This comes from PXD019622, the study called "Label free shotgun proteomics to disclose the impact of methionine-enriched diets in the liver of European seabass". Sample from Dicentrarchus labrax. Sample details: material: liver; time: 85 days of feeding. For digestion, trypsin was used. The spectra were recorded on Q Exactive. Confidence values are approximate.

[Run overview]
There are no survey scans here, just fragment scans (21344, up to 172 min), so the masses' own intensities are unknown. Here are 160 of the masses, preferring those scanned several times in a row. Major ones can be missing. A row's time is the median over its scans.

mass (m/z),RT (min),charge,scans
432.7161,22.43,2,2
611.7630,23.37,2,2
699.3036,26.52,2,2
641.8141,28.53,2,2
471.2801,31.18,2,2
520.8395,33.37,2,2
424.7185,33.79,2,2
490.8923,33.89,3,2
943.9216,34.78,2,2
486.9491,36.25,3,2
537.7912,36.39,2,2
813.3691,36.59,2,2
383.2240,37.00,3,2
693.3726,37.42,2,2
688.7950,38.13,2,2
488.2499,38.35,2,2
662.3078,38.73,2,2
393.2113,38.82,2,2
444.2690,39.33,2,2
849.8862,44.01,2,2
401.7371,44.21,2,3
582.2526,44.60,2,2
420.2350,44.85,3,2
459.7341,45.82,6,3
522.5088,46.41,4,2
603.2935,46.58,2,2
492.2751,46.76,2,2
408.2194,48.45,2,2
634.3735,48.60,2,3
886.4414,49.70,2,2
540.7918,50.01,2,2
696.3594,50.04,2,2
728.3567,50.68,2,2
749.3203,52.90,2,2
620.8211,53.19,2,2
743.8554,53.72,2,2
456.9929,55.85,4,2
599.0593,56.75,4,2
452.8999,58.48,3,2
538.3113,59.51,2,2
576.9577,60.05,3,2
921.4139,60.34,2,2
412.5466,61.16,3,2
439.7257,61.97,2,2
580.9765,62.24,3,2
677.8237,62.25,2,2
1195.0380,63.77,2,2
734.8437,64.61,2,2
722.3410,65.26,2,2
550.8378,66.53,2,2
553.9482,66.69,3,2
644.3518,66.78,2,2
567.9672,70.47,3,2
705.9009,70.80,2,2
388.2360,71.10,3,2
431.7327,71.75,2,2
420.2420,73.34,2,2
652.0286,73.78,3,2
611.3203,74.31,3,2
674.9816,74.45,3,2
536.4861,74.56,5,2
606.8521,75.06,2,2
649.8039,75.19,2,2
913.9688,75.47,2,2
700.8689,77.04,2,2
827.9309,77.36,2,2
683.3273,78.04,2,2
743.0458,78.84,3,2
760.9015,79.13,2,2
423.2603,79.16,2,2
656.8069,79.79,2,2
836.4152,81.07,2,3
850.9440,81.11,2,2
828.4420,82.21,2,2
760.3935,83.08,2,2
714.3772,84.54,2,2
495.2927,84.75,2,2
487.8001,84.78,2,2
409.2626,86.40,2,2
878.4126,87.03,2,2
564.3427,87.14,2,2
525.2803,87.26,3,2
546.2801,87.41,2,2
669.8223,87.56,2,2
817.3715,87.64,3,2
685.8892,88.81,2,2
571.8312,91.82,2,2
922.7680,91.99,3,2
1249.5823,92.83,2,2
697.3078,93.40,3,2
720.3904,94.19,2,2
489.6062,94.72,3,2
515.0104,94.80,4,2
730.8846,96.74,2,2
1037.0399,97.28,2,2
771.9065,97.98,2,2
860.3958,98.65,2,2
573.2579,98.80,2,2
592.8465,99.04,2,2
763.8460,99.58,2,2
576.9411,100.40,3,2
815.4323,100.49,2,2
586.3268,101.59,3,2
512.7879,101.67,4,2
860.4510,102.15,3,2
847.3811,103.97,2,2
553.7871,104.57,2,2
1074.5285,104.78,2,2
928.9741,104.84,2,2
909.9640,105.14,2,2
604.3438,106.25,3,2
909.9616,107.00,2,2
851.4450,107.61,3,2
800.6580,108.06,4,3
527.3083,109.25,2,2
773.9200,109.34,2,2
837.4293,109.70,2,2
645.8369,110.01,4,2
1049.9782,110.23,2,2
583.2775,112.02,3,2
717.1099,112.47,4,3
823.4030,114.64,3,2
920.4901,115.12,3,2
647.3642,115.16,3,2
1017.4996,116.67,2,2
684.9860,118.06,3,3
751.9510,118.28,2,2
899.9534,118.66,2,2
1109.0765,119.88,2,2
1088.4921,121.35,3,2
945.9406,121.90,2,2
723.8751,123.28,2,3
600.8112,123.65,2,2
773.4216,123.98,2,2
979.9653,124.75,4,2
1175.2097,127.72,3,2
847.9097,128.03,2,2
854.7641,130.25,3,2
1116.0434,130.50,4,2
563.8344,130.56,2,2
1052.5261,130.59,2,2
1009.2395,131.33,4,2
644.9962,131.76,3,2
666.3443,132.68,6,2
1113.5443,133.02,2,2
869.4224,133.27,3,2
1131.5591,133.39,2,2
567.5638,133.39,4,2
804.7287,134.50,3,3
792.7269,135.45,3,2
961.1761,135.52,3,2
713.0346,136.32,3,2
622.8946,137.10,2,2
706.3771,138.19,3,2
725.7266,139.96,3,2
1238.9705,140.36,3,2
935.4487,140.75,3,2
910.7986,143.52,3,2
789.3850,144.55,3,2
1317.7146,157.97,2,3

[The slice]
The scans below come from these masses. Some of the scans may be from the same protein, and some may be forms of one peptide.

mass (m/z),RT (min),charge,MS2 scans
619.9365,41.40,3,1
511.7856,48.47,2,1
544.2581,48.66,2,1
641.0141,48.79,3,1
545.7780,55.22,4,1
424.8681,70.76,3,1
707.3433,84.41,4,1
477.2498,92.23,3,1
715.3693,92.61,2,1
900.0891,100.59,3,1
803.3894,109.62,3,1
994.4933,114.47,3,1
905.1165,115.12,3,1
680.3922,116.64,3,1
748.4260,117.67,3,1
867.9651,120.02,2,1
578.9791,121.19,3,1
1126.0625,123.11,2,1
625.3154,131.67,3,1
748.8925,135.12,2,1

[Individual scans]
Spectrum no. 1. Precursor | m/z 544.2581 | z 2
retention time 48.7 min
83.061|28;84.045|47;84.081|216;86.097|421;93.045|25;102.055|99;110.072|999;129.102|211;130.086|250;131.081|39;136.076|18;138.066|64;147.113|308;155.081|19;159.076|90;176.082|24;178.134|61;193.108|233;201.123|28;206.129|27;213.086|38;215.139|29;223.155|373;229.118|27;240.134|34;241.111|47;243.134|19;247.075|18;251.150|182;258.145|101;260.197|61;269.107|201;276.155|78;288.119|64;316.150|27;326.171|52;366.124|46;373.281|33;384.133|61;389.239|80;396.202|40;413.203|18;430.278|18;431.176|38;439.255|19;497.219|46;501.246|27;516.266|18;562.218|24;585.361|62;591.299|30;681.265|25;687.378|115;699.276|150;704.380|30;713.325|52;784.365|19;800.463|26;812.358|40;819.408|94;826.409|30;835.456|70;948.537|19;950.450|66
Assignment: HMDLSDLEK, 0.99
Protein: 2-amino-3-ketobutyrate coenzyme A ligase, mitochondrial (gcat, A0A8P4GJ67)
Marked peaks: 110.07 -> imm. H, 86.10 -> imm. L/I, 147.11 -> y1+, 130.09 -> y1-NH3+, 84.08 -> imm. K-NH3, 129.10 -> y1-H2O+, 269.11 -> b2+, 699.28 -> b6+, 258.15 -> y2-H2O+, 102.06 -> imm. E, 819.41 -> y7+, 389.24 -> y3+, 276.16 -> y2+, 950.45 -> y8+, 384.13 -> b3+, 84.05 -> imm. E-H2O, 241.11 -> a2+, 366.12 -> b3-H2O+, 497.22 -> b4+, 812.36 -> b7+, 431.18 -> DLSD internal, 591.30 -> y5+, 704.38 -> y6+, 215.14 -> LE-CO internal, 201.12 -> LS internal, 229.12 -> DL internal, 316.15 -> DLS internal, 681.27 -> b6-H2O+, 784.37 -> a7+, 243.13 -> LE internal, 247.08 -> MD internal
Probably mixed in: SAEIGAEALAR (2+), giving 159.08 -> b2+, 288.12 -> b3+, 430.28 -> y4+, 687.38 -> y7+, 800.46 -> y8+

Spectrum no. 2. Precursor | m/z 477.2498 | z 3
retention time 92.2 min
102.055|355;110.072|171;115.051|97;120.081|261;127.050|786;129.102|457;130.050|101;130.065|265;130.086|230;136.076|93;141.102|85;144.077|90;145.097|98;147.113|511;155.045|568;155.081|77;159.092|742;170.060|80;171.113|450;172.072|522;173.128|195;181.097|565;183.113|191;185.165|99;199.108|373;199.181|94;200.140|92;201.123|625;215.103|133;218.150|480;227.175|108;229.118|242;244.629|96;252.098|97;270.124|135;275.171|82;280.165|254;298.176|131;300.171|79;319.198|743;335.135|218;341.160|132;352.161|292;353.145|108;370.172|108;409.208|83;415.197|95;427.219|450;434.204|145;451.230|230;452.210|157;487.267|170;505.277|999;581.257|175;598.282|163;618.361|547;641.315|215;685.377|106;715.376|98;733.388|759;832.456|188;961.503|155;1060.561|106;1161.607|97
Assignment: GNPTVEVDLWTAK, 0.99
Protein: Beta-enolase (A0A8C4E093)
Marked peaks: 505.28 -> y4+, 733.39 -> y6+, 319.20 -> y3+, 159.09 -> imm. W, 201.12 -> y2-NH3+, 155.05 -> b2-NH3+, 181.10 -> PT-H2O internal, 618.36 -> y5+, 172.07 -> b2+, 147.11 -> y1+, 218.15 -> y2+, 129.10 -> y1-H2O+, 427.22 -> PTVE internal, 171.11 -> PT-CO internal, 199.11 -> PT internal, 102.06 -> imm. E, 352.16 -> b4-H2O+, 280.17 -> PTV-H2O internal, 229.12 -> VE internal, 130.09 -> y1-NH3+, 451.23 -> b5-H2O+, 641.32 -> PTVEVD internal, 832.46 -> y7+, 581.26 -> b6-NH3+, 487.27 -> y4-H2O+, 598.28 -> b6+, 452.21 -> b5-NH3+, 961.50 -> y8+, 215.10 -> VD internal, 298.18 -> PTV internal, 353.15 -> b4-NH3+, 370.17 -> b4+, 1060.56 -> y9+, 715.38 -> y6-H2O+, 1161.61 -> y10+, 252.10 -> b3-NH3+, 244.63 -> y4-NH3++, 415.20 -> DLW internal, 200.14 -> y2-H2O+, 144.08 -> a2+, 300.17 -> LW internal

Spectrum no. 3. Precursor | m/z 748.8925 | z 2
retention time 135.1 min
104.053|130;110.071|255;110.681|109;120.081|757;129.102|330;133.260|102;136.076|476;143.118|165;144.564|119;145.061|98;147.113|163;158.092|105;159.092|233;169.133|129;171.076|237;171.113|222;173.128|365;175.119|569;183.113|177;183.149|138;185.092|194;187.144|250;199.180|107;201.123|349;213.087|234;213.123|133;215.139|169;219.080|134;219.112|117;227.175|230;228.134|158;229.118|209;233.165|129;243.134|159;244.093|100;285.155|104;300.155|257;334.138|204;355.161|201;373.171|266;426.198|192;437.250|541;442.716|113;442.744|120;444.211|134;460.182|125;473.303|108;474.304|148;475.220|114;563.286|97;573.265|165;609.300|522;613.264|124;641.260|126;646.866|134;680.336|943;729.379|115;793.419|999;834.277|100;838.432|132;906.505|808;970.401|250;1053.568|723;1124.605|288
Assignment: SGLDAFLLAGDVYR, 0.99
Protein: Phenylalanine--tRNA ligase, mitochondrial (fars2, A0A8C4HAG6)
Marked peaks: 793.42 -> y7+, 680.34 -> y6+, 906.51 -> y8+, 120.08 -> imm. F, 1053.57 -> y9+, 175.12 -> y1+, 437.25 -> y3+, 609.30 -> y5+, 136.08 -> imm. Y, 201.12 -> LD-CO internal, 1124.61 -> y10+, 373.17 -> b4+, 300.16 -> LDA internal, 227.18 -> LL internal, 171.11 -> GL internal, 229.12 -> LD internal, 334.14 -> DAF internal, 355.16 -> b4-H2O+, 426.20 -> b5-H2O+, 143.12 -> GL-CO internal, 573.27 -> b6-H2O+, 444.21 -> b5+, 219.11 -> AF internal, 199.18 -> LL-CO internal, 158.09 -> y1-NH3+, 244.09 -> AGD internal, 145.06 -> b2+

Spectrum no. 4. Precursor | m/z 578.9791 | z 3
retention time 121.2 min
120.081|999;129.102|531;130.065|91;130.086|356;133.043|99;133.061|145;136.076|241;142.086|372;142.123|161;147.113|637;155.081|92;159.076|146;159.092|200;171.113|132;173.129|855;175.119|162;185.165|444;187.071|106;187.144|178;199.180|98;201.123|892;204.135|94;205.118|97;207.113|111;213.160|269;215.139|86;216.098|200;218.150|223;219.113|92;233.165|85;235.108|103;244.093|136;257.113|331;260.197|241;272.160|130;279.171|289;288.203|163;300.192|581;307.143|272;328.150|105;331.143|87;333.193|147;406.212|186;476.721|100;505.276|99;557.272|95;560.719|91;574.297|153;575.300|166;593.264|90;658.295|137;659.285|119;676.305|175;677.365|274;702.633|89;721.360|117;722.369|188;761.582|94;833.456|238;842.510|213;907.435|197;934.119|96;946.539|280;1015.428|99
Assignment: SQFGANAILGVSLAVC(+57.02)K, 0.99
Protein: Beta-enolase (A0A8C4E093)
Marked peaks: 120.08 -> imm. F, 147.11 -> y1+, 300.19 -> VSL internal, 129.10 -> y1-H2O+, 130.09 -> y1-NH3+, 946.54 -> y9+, 677.37 -> y6+, 307.14 -> y2+, 833.46 -> y8+, 216.10 -> b2+, 406.21 -> y3+, 676.31 -> b7+, 658.30 -> b7-H2O+, 272.16 -> SLA internal, 659.29 -> b7-NH3+, 133.04 -> imm. C(cam), 331.14 -> AVC(+57.02) internal

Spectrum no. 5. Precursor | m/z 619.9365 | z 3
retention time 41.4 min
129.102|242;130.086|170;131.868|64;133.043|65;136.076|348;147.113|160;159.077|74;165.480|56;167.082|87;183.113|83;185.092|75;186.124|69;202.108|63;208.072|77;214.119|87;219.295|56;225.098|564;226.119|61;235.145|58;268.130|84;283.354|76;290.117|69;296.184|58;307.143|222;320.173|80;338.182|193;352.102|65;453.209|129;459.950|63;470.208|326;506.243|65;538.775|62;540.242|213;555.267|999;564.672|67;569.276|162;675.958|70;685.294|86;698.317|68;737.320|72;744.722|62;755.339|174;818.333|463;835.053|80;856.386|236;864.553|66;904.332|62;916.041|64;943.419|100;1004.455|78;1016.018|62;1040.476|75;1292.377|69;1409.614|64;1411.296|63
Assignment: SHIDSYDPSTGEVYC(+57.02)K, 0.99
Protein: 2-aminomuconic semialdehyde dehydrogenase (aldh8a1, A0A8C4E694)
Marked peaks: 225.10 -> b2+, 818.33 -> b7+, 136.08 -> imm. Y, 470.21 -> y3+, 129.10 -> y1-H2O+, 856.39 -> y7+, 307.14 -> y2+, 540.24 -> b5+, 338.18 -> b3+, 755.34 -> y6+, 130.09 -> y1-NH3+, 569.28 -> y4+, 147.11 -> y1+, 453.21 -> b4+, 943.42 -> y8+, 167.08 -> PS-H2O internal, 685.29 -> b6-H2O+, 320.17 -> b3-H2O+, 1040.48 -> y9+, 185.09 -> PS internal, 159.08 -> TG internal, 290.12 -> y2-NH3+, 698.32 -> y5+, 133.04 -> imm. C(cam)

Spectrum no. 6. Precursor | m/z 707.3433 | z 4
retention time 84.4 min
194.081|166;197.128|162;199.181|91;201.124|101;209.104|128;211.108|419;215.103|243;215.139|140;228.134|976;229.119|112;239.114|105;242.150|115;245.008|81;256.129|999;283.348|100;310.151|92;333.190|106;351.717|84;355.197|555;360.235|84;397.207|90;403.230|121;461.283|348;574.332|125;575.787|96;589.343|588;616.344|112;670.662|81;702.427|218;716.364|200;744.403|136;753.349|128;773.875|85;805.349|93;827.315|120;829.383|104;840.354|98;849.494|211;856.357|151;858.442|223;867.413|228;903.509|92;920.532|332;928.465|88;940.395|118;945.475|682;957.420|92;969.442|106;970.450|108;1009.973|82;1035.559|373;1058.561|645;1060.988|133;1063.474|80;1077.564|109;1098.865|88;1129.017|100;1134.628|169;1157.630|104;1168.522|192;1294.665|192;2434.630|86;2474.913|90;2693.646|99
Assignment: VQISAAHTDEDIDHC(+57.02)VDAFIQTGRK, 0.99
Protein: 2-amino-3-ketobutyrate coenzyme A ligase, mitochondrial (gcat, A0A8P4GJ67)
Marked peaks: 228.13 -> b2+, 589.34 -> y5+, 211.11 -> b2-NH3+, 1035.56 -> y9+, 461.28 -> y4+, 920.53 -> y8+, 702.43 -> y6+, 849.49 -> y7+, 716.36 -> y12++, 1294.67 -> y11+, 1134.63 -> y10+, 829.38 -> y22+++, 1129.02 -> y19++, 310.15 -> AHT internal, 903.51 -> y8-NH3+, 773.88 -> y13++, 360.24 -> y3+, 351.72 -> y6++, 1009.97 -> y17++

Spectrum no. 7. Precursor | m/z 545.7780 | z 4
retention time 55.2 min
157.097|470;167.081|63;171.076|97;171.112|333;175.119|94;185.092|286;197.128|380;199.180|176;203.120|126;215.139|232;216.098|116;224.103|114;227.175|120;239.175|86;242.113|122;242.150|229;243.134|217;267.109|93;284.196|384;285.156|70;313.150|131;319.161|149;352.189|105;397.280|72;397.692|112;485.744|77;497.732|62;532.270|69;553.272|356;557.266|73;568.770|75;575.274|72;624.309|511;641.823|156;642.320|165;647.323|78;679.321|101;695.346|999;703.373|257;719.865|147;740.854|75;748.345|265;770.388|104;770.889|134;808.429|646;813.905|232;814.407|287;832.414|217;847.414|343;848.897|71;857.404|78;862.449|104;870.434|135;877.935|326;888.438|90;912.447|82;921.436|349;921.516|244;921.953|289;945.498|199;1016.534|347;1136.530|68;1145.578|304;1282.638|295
Assignment: AAVPSGASTGVHEALELRDGDK, 0.99
Protein: Beta-enolase (A0A8C4E093)
Marked peaks: 1016.53 -> y9+, 877.94 -> y17++, 1145.58 -> y10+, 1282.64 -> y11+, 814.41 -> y7-H2O+, 703.37 -> y6+, 813.91 -> y15++, 242.15 -> b3+, 832.41 -> y7+, 945.50 -> y8+, 642.32 -> y11++ 13C, 641.82 -> y11++, 319.16 -> y3+, 719.87 -> y13++, 770.89 -> y14++ 13C, 313.15 -> PSGA internal, 242.11 -> PSG internal, 216.10 -> SGA internal, 224.10 -> PSG-H2O internal, 352.19 -> y6++, 770.39 -> y14++, 912.45 -> y18-H2O++

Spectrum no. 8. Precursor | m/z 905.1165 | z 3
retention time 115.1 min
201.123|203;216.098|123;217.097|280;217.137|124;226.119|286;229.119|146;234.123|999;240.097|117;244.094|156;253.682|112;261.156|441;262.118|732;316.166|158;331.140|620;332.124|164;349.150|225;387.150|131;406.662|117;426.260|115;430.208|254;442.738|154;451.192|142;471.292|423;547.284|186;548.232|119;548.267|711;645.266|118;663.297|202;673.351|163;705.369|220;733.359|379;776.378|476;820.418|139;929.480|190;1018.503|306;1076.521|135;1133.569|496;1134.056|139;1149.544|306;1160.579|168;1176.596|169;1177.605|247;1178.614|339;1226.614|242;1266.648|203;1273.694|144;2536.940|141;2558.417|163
Assignment: NFSVVEQEKIDKFMLELDGTENK, 0.90
Protein: Beta-enolase (A0A8C4E093)
Marked peaks: 234.12 -> a2+, 262.12 -> b2+, 548.27 -> y5+, 331.14 -> b3-H2O+, 1133.57 -> y19++, 776.38 -> y7+, 261.16 -> y2+, 1149.54 -> y10+, 1018.50 -> y9+, 430.21 -> b4-H2O+, 1226.61 -> y21++, 349.15 -> b3+, 201.12 -> VE-CO internal, 663.30 -> y6+, 547.28 -> b5+, 332.12 -> b3-NH3+, 244.09 -> EN internal, 229.12 -> VE internal, 387.15 -> EQE internal, 216.10 -> EN-CO internal

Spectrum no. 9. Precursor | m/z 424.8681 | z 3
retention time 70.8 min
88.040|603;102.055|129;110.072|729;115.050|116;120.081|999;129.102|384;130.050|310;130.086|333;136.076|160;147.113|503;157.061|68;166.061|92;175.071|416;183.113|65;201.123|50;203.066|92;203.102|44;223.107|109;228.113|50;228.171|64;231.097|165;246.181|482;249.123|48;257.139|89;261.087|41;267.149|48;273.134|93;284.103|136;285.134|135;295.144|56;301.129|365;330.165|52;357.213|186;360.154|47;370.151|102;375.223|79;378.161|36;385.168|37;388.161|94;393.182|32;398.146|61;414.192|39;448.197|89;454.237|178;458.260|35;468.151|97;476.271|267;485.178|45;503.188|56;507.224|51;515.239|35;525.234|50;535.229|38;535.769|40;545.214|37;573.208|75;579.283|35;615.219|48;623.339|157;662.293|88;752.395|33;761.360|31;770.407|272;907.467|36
Assignment: DSYHFFTEVK, 0.99
Protein: 2-aminomuconic semialdehyde dehydrogenase (aldh8a1, A0A8C4E694)
Marked peaks: 120.08 -> imm. F, 110.07 -> imm. H, 88.04 -> a1+, 147.11 -> y1+, 246.18 -> y2+, 175.07 -> a2+, 129.10 -> y1-H2O+, 301.13 -> YH internal, 130.09 -> y1-NH3+, 770.41 -> y6+, 476.27 -> y4+, 357.21 -> y3-H2O+, 454.24 -> y7++, 231.10 -> TE internal, 136.08 -> imm. Y, 623.34 -> y5+, 285.13 -> HF internal, 102.06 -> imm. E, 370.15 -> SYH-H2O internal, 388.16 -> SYH internal, 273.13 -> YH-CO internal, 203.07 -> b2+, 448.20 -> YHF internal, 257.14 -> HF-CO internal, 375.22 -> y3+, 228.17 -> y2-H2O+, 295.14 -> FF internal, 503.19 -> b4+, 330.17 -> TEV internal, 525.23 -> FFTE internal, 267.15 -> FF-CO internal, 249.12 -> FT internal, 485.18 -> b4-H2O+, 203.10 -> TE-CO internal, 535.77 -> y8++, 535.23 -> SYHF internal, 907.47 -> y7+, 458.26 -> y4-H2O+, 579.28 -> y9++, 752.40 -> y6-H2O+

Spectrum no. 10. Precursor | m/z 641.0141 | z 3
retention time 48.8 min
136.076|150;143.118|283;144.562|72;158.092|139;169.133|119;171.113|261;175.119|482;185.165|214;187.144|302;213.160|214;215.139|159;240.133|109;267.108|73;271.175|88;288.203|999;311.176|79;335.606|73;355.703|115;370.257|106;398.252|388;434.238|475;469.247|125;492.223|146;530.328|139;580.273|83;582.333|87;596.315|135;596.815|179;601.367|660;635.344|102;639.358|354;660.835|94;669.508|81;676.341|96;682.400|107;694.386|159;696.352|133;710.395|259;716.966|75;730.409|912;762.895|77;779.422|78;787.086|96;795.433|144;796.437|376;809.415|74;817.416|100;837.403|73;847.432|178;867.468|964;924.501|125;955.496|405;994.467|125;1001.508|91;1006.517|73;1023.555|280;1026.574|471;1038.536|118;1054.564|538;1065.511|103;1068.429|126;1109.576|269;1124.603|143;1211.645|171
Assignment: RAAVPSGASTGVHEALELR, 0.99
Protein: Beta-enolase (A0A8C4E093)
Marked peaks: 288.20 -> y2+, 867.47 -> y7+, 730.41 -> y6+, 601.37 -> y5+, 1054.56 -> b12+, 175.12 -> y1+, 434.24 -> y7++, 1026.57 -> a12+, 955.50 -> b11+, 398.25 -> b4+, 639.36 -> b7+, 143.12 -> AV-CO internal, 1023.56 -> y9+, 171.11 -> AV internal, 710.40 -> b8+, 596.82 -> b13++ 13C, 1211.65 -> y11+, 1124.60 -> y10+, 530.33 -> y4+, 158.09 -> y1-NH3+, 596.32 -> b13++, 696.35 -> b15++, 469.25 -> b11-H2O++, 355.70 -> b8++, 682.40 -> a8+, 370.26 -> a4+, 635.34 -> p-NH3+++, 817.42 -> b17++, 660.84 -> b14++, 271.18 -> y2-NH3+, 582.33 -> b6+, 311.18 -> b7-H2O++, 779.42 -> b9-H2O+, 267.11 -> HE internal

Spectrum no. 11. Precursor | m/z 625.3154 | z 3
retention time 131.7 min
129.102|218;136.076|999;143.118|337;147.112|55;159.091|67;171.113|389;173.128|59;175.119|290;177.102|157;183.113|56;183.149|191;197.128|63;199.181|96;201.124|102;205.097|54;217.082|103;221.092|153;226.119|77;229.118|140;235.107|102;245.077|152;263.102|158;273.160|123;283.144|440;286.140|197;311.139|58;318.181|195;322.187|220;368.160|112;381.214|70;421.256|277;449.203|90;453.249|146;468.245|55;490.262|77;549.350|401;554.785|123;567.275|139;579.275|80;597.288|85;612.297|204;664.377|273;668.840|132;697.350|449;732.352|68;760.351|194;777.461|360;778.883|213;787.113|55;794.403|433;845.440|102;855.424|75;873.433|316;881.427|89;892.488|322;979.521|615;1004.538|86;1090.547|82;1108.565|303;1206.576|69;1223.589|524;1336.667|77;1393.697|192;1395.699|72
Assignment: LGFYGLDESDLDKVFR, 0.99
Protein: 2-oxoglutarate dehydrogenase complex component E1 (ogdha, A0A8C4HMG1)
Marked peaks: 136.08 -> imm. Y, 979.52 -> y8+, 1223.59 -> y10+, 697.35 -> y12++, 283.14 -> FY-CO internal, 549.35 -> y4+, 171.11 -> b2+, 777.46 -> y6+, 143.12 -> a2+, 892.49 -> y7+, 1108.57 -> y9+, 175.12 -> y1+, 421.26 -> y3+, 664.38 -> y5+, 322.19 -> y2+, 778.88 -> y13++, 612.30 -> y10++, 286.14 -> GLD internal, 318.18 -> b3+, 1393.70 -> y12+, 177.10 -> GF-CO internal, 221.09 -> YG internal, 245.08 -> DE internal, 229.12 -> LD internal, 668.84 -> y11++, 554.79 -> y9++, 368.16 -> GFY internal, 217.08 -> ES internal, 201.12 -> LD-CO internal, 449.20 -> YGLD internal, 1090.55 -> y9-H2O+, 490.26 -> y8++, 1336.67 -> y11+, 311.14 -> FY internal, 205.10 -> GF internal

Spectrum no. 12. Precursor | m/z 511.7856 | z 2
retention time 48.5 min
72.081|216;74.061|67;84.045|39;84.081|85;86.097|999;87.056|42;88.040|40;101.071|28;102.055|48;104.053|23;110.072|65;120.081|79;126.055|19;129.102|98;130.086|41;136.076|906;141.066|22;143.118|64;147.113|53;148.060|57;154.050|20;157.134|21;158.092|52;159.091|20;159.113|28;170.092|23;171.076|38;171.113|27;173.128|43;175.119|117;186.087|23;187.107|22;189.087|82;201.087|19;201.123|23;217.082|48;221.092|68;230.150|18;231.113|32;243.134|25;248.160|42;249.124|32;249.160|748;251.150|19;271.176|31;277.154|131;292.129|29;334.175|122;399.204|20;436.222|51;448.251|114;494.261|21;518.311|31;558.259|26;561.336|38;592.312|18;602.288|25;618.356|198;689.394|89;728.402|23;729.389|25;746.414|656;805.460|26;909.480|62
Assignment: LYGAGLSSVR, 0.99
Protein: 2-amino-3-ketobutyrate coenzyme A ligase, mitochondrial (gcat, A0A8P4GJ67)
Marked peaks: 86.10 -> imm. L/I, 136.08 -> imm. Y, 249.16 -> a2+, 746.41 -> y8+, 72.08 -> imm. V, 618.36 -> y6+, 277.15 -> b2+, 334.18 -> b3+, 175.12 -> y1+, 448.25 -> y4+, 689.39 -> y7+, 221.09 -> YG internal, 143.12 -> GL-CO internal, 909.48 -> y9+, 158.09 -> y1-NH3+, 173.13 -> LS-CO internal, 561.34 -> y5+, 292.13 -> YGA internal, 159.11 -> SV-CO internal, 171.11 -> GL internal, 729.39 -> y8-NH3+, 186.09 -> GAG internal, 728.40 -> y8-H2O+, 201.12 -> LS internal, 187.11 -> SV internal

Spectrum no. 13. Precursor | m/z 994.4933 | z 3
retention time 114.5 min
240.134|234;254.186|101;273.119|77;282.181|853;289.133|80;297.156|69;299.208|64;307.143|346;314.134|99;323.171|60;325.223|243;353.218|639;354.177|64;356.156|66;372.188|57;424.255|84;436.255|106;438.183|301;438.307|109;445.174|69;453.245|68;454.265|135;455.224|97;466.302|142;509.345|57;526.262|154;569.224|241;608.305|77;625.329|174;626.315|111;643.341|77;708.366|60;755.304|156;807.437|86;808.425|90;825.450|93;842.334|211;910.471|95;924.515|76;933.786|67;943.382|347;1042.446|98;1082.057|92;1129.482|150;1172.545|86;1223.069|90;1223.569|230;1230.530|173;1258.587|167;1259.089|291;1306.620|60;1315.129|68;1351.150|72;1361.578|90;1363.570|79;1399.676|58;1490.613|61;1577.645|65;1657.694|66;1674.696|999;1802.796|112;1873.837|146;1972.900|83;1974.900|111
Assignment: IAPAIATGNTVVAKPSEMTSVTSWMMC(+57.02)K, 0.99
Protein: 2-aminomuconic semialdehyde dehydrogenase (aldh8a1, A0A8C4E694)
Marked peaks: 1674.70 -> y14+, 282.18 -> b3+, 353.22 -> b4+, 943.38 -> y7+, 307.14 -> y2+, 438.18 -> y3+, 1259.09 -> y23++ 13C, 325.22 -> a4+, 569.22 -> y4+, 240.13 -> APA internal, 1223.57 -> y22++ 13C, 842.33 -> y6+, 1230.53 -> y10+, 1258.59 -> y23++, 755.30 -> y5+, 1129.48 -> y9+, 1873.84 -> y16+, 466.30 -> b5+, 454.27 -> PAIAT internal, 1802.80 -> y15+, 438.31 -> a5+, 254.19 -> a3+, 314.13 -> PSE internal, 1042.45 -> y8+, 1223.07 -> y22++, 1361.58 -> y11+, 1172.55 -> y21++, 1972.90 -> y17+, 289.13 -> y2-H2O+, 273.12 -> TGN internal, 445.17 -> PSEM internal, 1315.13 -> y24++, 1577.65 -> y13+, 299.21 -> VAK internal, 1490.61 -> y12+, 1306.62 -> y24-NH3++, 372.19 -> GNTV internal

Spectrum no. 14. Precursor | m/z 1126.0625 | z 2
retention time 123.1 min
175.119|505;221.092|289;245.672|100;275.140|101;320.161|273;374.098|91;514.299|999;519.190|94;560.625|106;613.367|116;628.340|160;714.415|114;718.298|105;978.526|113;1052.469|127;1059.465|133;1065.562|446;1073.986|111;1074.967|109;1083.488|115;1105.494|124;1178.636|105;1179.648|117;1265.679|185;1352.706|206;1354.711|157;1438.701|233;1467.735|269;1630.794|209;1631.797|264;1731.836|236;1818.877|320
Assignment: YGVLSTYDSSLSTYTVPLER, 0.99
Protein: Sm domain-containing protein (atxn2, A0A8C4NTG9)
Marked peaks: 514.30 -> y4+, 175.12 -> y1+, 1065.56 -> y9+, 1818.88 -> y16+, 221.09 -> b2+, 320.16 -> b3+, 1467.74 -> y13+, 1631.80 -> y14+ 13C, 1731.84 -> y15+, 1630.79 -> y14+, 1352.71 -> y12+, 1265.68 -> y11+, 1179.65 -> y10+ 13C, 613.37 -> y5+, 714.42 -> y6+, 978.53 -> y8+, 1178.64 -> y10+

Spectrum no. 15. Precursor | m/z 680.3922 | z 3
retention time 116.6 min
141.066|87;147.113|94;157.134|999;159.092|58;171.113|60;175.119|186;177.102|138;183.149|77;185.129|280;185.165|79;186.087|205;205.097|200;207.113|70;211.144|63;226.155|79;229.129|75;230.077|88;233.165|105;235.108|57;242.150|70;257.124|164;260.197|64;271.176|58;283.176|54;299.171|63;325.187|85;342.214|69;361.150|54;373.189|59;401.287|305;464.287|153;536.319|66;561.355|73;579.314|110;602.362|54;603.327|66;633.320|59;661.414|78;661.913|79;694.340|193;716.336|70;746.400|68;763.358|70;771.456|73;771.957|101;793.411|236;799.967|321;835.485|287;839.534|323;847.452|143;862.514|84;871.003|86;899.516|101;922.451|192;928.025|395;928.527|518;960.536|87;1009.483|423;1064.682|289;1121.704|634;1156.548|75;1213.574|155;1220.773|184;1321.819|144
Assignment: ALGGAAGGYTVGPKPLIDLLR, 0.99
Protein: 2-amino-3-ketobutyrate coenzyme A ligase, mitochondrial (gcat, A0A8P4GJ67)
Marked peaks: 157.13 -> a2+, 1121.70 -> y10+, 928.53 -> y19++ 13C, 928.03 -> y19++, 839.53 -> y7+, 799.97 -> y15++, 401.29 -> y3+, 1064.68 -> y9+, 835.49 -> y16++, 185.13 -> b2+, 186.09 -> GGA internal, 175.12 -> y1+, 1220.77 -> y11+, 257.12 -> GGAA internal, 1321.82 -> y12+, 771.96 -> y14++ 13C, 899.52 -> y18++, 871.00 -> y17++, 226.16 -> PK internal, 661.91 -> y12++ 13C, 661.41 -> y12++, 183.15 -> PL-CO internal, 771.46 -> y14++, 561.36 -> y10++, 242.15 -> b3+, 211.14 -> PL internal, 299.17 -> b4+, 171.11 -> LG internal, 271.18 -> y2-NH3+, 283.18 -> GPK internal

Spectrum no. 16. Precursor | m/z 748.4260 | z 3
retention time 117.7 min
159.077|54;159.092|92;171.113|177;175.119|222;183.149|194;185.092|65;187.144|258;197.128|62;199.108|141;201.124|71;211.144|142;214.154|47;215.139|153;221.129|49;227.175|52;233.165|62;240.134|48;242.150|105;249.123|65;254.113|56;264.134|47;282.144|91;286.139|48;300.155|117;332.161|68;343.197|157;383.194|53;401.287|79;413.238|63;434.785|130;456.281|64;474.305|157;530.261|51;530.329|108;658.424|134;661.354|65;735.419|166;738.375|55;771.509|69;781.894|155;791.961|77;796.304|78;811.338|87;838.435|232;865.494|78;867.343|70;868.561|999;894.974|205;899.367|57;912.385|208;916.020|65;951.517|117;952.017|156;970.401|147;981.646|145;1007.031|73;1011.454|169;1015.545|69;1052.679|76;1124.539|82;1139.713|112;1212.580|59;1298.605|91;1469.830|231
Assignment: LPTTTFIGGSESALPLKEIIR, 0.99
Protein: 2-oxoglutarate dehydrogenase complex component E1 (ogdha, A0A8C4HMG1)
Marked peaks: 868.56 -> y7+, 1469.83 -> y14+, 175.12 -> y1+, 183.15 -> a2+, 171.11 -> IG internal, 735.42 -> y14++, 981.65 -> y8+, 211.14 -> b2+, 199.11 -> PT internal, 658.42 -> y5+, 434.79 -> y7++, 300.16 -> PTT internal, 1139.71 -> y10+, 530.33 -> y4+, 282.14 -> PTT-H2O internal, 401.29 -> y3+, 865.49 -> y16++, 791.96 -> y15++, 1052.68 -> y9+, 771.51 -> y6+, 249.12 -> TF internal, 661.35 -> b6+, 916.02 -> y17++, 413.24 -> b4+, 159.08 -> SA internal, 227.18 -> II internal, 221.13 -> TF-CO internal

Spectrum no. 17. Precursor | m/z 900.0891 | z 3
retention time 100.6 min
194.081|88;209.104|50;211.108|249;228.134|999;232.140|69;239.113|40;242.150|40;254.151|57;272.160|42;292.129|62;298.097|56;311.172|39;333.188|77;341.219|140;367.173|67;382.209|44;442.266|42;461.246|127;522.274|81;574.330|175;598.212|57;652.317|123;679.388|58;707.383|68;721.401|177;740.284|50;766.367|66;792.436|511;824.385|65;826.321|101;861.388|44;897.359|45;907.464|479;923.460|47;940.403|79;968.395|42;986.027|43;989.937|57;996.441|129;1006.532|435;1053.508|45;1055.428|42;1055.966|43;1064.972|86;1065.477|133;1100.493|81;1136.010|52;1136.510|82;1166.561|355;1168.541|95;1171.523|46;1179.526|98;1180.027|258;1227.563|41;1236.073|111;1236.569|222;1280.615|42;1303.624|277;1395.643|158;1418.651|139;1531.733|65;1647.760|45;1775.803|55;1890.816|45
Relative to scan 6, the neutral mass is about 128.10 Da lighter. Recurring here: scan 6's b2+. Shifted by that mass: scan 6's y3+ to 232.14 (y2+ here), y4+ to 333.19 (y3+ here), y5+ to 461.25 (y4+ here), y6+ to 574.33 (y5+ here), y7+ to 721.40 (y6+ here).
Assignment: VQISAAHTDEDIDHC(+57.02)VDAFIQTGR, 0.99
Protein: 2-amino-3-ketobutyrate coenzyme A ligase, mitochondrial (gcat, A0A8P4GJ67)
Marked peaks: 228.13 -> b2+, 792.44 -> y7+, 907.46 -> y8+, 1006.53 -> y9+, 1166.56 -> y10+, 1303.62 -> y11+, 1180.03 -> y21++ 13C, 211.11 -> b2-NH3+, 1236.57 -> y22++ 13C, 721.40 -> y6+, 574.33 -> y5+, 1395.64 -> b13+, 341.22 -> b3+, 1418.65 -> y12+, 1065.48 -> y18++ 13C, 996.44 -> y17++, 461.25 -> y4+, 652.32 -> y11++, 1236.07 -> y22++, 1179.53 -> y21++, 1064.97 -> y18++, 1136.51 -> y20++ 13C, 1100.49 -> y19++, 333.19 -> y3+, 232.14 -> y2+, 707.38 -> b7+, 367.17 -> SAAH internal, 766.37 -> y13++, 824.39 -> y22+++, 1531.73 -> y13+, 679.39 -> a7+, 254.15 -> ISA-H2O internal, 298.10 -> HC(+57.02) internal, 1775.80 -> y15+, 1136.01 -> y20++, 209.10 -> AH internal, 923.46 -> b9+, 1890.82 -> y16+, 1055.97 -> y18-H2O++, 272.16 -> ISA internal, 1280.62 -> b12+, 1227.56 -> y22-NH3++, 242.15 -> QI internal, 239.11 -> HT internal

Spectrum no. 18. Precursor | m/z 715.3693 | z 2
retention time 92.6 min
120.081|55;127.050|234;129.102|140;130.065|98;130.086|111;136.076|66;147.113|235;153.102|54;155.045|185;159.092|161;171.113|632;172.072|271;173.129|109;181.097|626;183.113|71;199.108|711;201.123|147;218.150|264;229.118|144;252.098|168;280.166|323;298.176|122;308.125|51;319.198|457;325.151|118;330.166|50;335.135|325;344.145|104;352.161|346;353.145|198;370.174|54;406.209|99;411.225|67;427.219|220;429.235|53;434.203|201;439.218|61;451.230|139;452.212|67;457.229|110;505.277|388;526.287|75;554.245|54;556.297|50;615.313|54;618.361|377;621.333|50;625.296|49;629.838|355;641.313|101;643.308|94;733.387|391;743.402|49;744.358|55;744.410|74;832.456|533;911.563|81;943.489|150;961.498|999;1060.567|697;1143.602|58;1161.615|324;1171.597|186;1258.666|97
The same neutral mass as scan 2, at another charge and at about the same time. The peaks in common include that scan's y3+, y4+, y5+, y6+, y7+, y8+, y9+ and y10+.
Assignment: GNPTVEVDLWTAK, 0.99
Protein: Beta-enolase (A0A8C4E093)
Marked peaks: 961.50 -> y8+, 199.11 -> PT internal, 1060.57 -> y9+, 171.11 -> PT-CO internal, 181.10 -> PT-H2O internal, 832.46 -> y7+, 319.20 -> y3+, 733.39 -> y6+, 505.28 -> y4+, 618.36 -> y5+, 629.84 -> y11++, 352.16 -> b4-H2O+, 1161.62 -> y10+, 280.17 -> PTV-H2O internal, 172.07 -> b2+, 218.15 -> y2+, 147.11 -> y1+, 427.22 -> PTVE internal, 353.15 -> b4-NH3+, 155.05 -> b2-NH3+, 252.10 -> b3-NH3+, 159.09 -> imm. W, 943.49 -> y8-H2O+, 201.12 -> y2-NH3+, 229.12 -> VE internal, 129.10 -> y1-H2O+, 451.23 -> b5-H2O+, 298.18 -> PTV internal, 130.09 -> y1-NH3+, 457.23 -> EVDL internal, 344.15 -> EVD internal, 641.31 -> PTVEVD internal, 1258.67 -> y11+, 526.29 -> PTVEV internal, 452.21 -> b5-NH3+, 1143.60 -> y10-H2O+, 370.17 -> b4+, 429.24 -> TVEV internal, 330.17 -> TVE internal

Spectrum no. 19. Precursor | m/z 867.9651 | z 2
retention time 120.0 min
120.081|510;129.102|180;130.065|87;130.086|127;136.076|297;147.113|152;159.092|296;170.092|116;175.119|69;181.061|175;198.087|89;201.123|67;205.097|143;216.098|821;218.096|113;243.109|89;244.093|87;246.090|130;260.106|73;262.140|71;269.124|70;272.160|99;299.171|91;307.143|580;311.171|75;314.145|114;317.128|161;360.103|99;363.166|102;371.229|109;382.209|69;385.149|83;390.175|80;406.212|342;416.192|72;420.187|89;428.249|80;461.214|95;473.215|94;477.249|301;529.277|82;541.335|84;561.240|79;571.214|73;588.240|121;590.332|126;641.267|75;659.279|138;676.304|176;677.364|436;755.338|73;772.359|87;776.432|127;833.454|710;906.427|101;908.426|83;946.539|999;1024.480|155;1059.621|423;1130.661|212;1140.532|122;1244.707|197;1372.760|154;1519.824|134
Same neutral mass as scan 4, at another charge. The peaks in common include scan 4's b2+, b7+, y1+, y2+, y3+, y6+, y8+ and y9+.
Assignment: SQFGANAILGVSLAVC(+57.02)K, 0.99
Protein: Beta-enolase (A0A8C4E093)
Marked peaks: 946.54 -> y9+, 216.10 -> b2+, 833.45 -> y8+, 307.14 -> y2+, 120.08 -> imm. F, 677.36 -> y6+, 1059.62 -> y10+, 406.21 -> y3+, 477.25 -> y4+, 1130.66 -> y11+, 1244.71 -> y12+, 129.10 -> y1-H2O+, 676.30 -> b7+, 1372.76 -> y14+, 147.11 -> y1+, 205.10 -> FG internal, 659.28 -> b7-NH3+, 1519.82 -> y15+, 776.43 -> y7+, 130.09 -> y1-NH3+, 590.33 -> y5+, 588.24 -> b6-NH3+, 314.15 -> GANA internal, 371.23 -> VSLA internal, 363.17 -> b3+, 272.16 -> SLA internal, 473.22 -> b5-H2O+, 299.17 -> NAI internal, 243.11 -> GAN internal, 198.09 -> b2-H2O+, 420.19 -> b4+, 772.36 -> b8-NH3+, 390.18 -> FGAN internal, 260.11 -> VC(+57.02) internal, 201.12 -> SL internal

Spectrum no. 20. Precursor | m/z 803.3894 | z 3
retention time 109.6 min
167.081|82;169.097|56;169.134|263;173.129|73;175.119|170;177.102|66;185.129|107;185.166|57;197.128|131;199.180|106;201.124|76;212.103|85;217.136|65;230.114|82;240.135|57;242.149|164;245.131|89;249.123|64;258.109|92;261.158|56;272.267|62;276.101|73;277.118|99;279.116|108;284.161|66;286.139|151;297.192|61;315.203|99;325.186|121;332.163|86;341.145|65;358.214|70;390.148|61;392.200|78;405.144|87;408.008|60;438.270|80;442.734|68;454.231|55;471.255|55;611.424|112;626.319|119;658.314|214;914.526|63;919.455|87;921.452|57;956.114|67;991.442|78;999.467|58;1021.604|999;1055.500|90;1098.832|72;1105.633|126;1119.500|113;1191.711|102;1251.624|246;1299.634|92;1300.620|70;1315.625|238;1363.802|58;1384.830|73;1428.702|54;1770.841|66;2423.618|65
Assignment: LAM(+15.99)QEFMILPVGAANFHEAM(+15.99)R, 0.80 / LAMQEFM(+15.99)ILPVGAANFHEAM(+15.99)R, 0.05
Protein: Beta-enolase (A0A8C4E093)
Marked peaks under the best match: 1251.62 -> y12-CH4SO+, 1315.63 -> y12+, 658.31 -> y12++, 175.12 -> y1+, 626.32 -> y12-CH4SO++, 1119.50 -> y10+, 185.13 -> b2+, 1055.50 -> y10-CH4SO+, 332.16 -> b3+, 991.44 -> y8+, 1428.70 -> y13+

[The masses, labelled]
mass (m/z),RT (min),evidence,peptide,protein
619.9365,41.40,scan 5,SHIDSYDPSTGEVYC(+57.02)K,aldh8a1
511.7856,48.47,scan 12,LYGAGLSSVR,gcat
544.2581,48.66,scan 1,HMDLSDLEK,gcat
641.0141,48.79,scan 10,RAAVPSGASTGVHEALELR,Beta-enolase (A0A8C4E093)
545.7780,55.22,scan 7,AAVPSGASTGVHEALELRDGDK,Beta-enolase (A0A8C4E093)
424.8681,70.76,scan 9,DSYHFFTEVK,aldh8a1
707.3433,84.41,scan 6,VQISAAHTDEDIDHC(+57.02)VDAFIQTGRK,gcat
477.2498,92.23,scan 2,GNPTVEVDLWTAK,Beta-enolase (A0A8C4E093)
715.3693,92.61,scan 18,GNPTVEVDLWTAK,Beta-enolase (A0A8C4E093)
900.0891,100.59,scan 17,VQISAAHTDEDIDHC(+57.02)VDAFIQTGR,gcat
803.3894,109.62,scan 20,LAM(+15.99)QEFMILPVGAANFHEAM(+15.99)R (site uncertain),Beta-enolase (A0A8C4E093)
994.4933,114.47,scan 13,IAPAIATGNTVVAKPSEMTSVTSWMMC(+57.02)K,aldh8a1
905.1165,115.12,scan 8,NFSVVEQEKIDKFMLELDGTENK,Beta-enolase (A0A8C4E093)
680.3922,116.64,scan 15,ALGGAAGGYTVGPKPLIDLLR,gcat
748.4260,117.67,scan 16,LPTTTFIGGSESALPLKEIIR,ogdha
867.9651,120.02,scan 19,SQFGANAILGVSLAVC(+57.02)K,Beta-enolase (A0A8C4E093)
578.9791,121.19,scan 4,SQFGANAILGVSLAVC(+57.02)K,Beta-enolase (A0A8C4E093)
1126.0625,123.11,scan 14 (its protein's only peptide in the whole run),YGVLSTYDSSLSTYTVPLER,atxn2 (rests on one peptide)
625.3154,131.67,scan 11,LGFYGLDESDLDKVFR,ogdha
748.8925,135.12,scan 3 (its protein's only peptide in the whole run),SGLDAFLLAGDVYR,fars2 (rests on one peptide)

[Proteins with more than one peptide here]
- Scans 1, 6, 12, 15 and 17: 5 peptides of 2-amino-3-ketobutyrate coenzyme A ligase, mitochondrial (gcat, A0A8P4GJ67). These scans cover residues 102-111, 186-194, 274-294 and 398-422 of its 427 residues.
- Scans 2, 4, 7, 8, 10, 18, 19 and 20: 6 peptides of Beta-enolase (A0A8C4E093). These scans cover residues 43-55, 59-81, 108-147 and 190-210 of its 478 residues.
- Scans 5, 9 and 13: 3 peptides of 2-aminomuconic semialdehyde dehydrogenase (aldh8a1, A0A8C4E694). These scans cover residues 22-37, 164-191 and 471-480 of its 486 residues.
- Scans 11 and 16: 2 peptides of 2-oxoglutarate dehydrogenase complex component E1 (ogdha, A0A8C4HMG1). These scans cover residues 178-214 of its 1028 residues.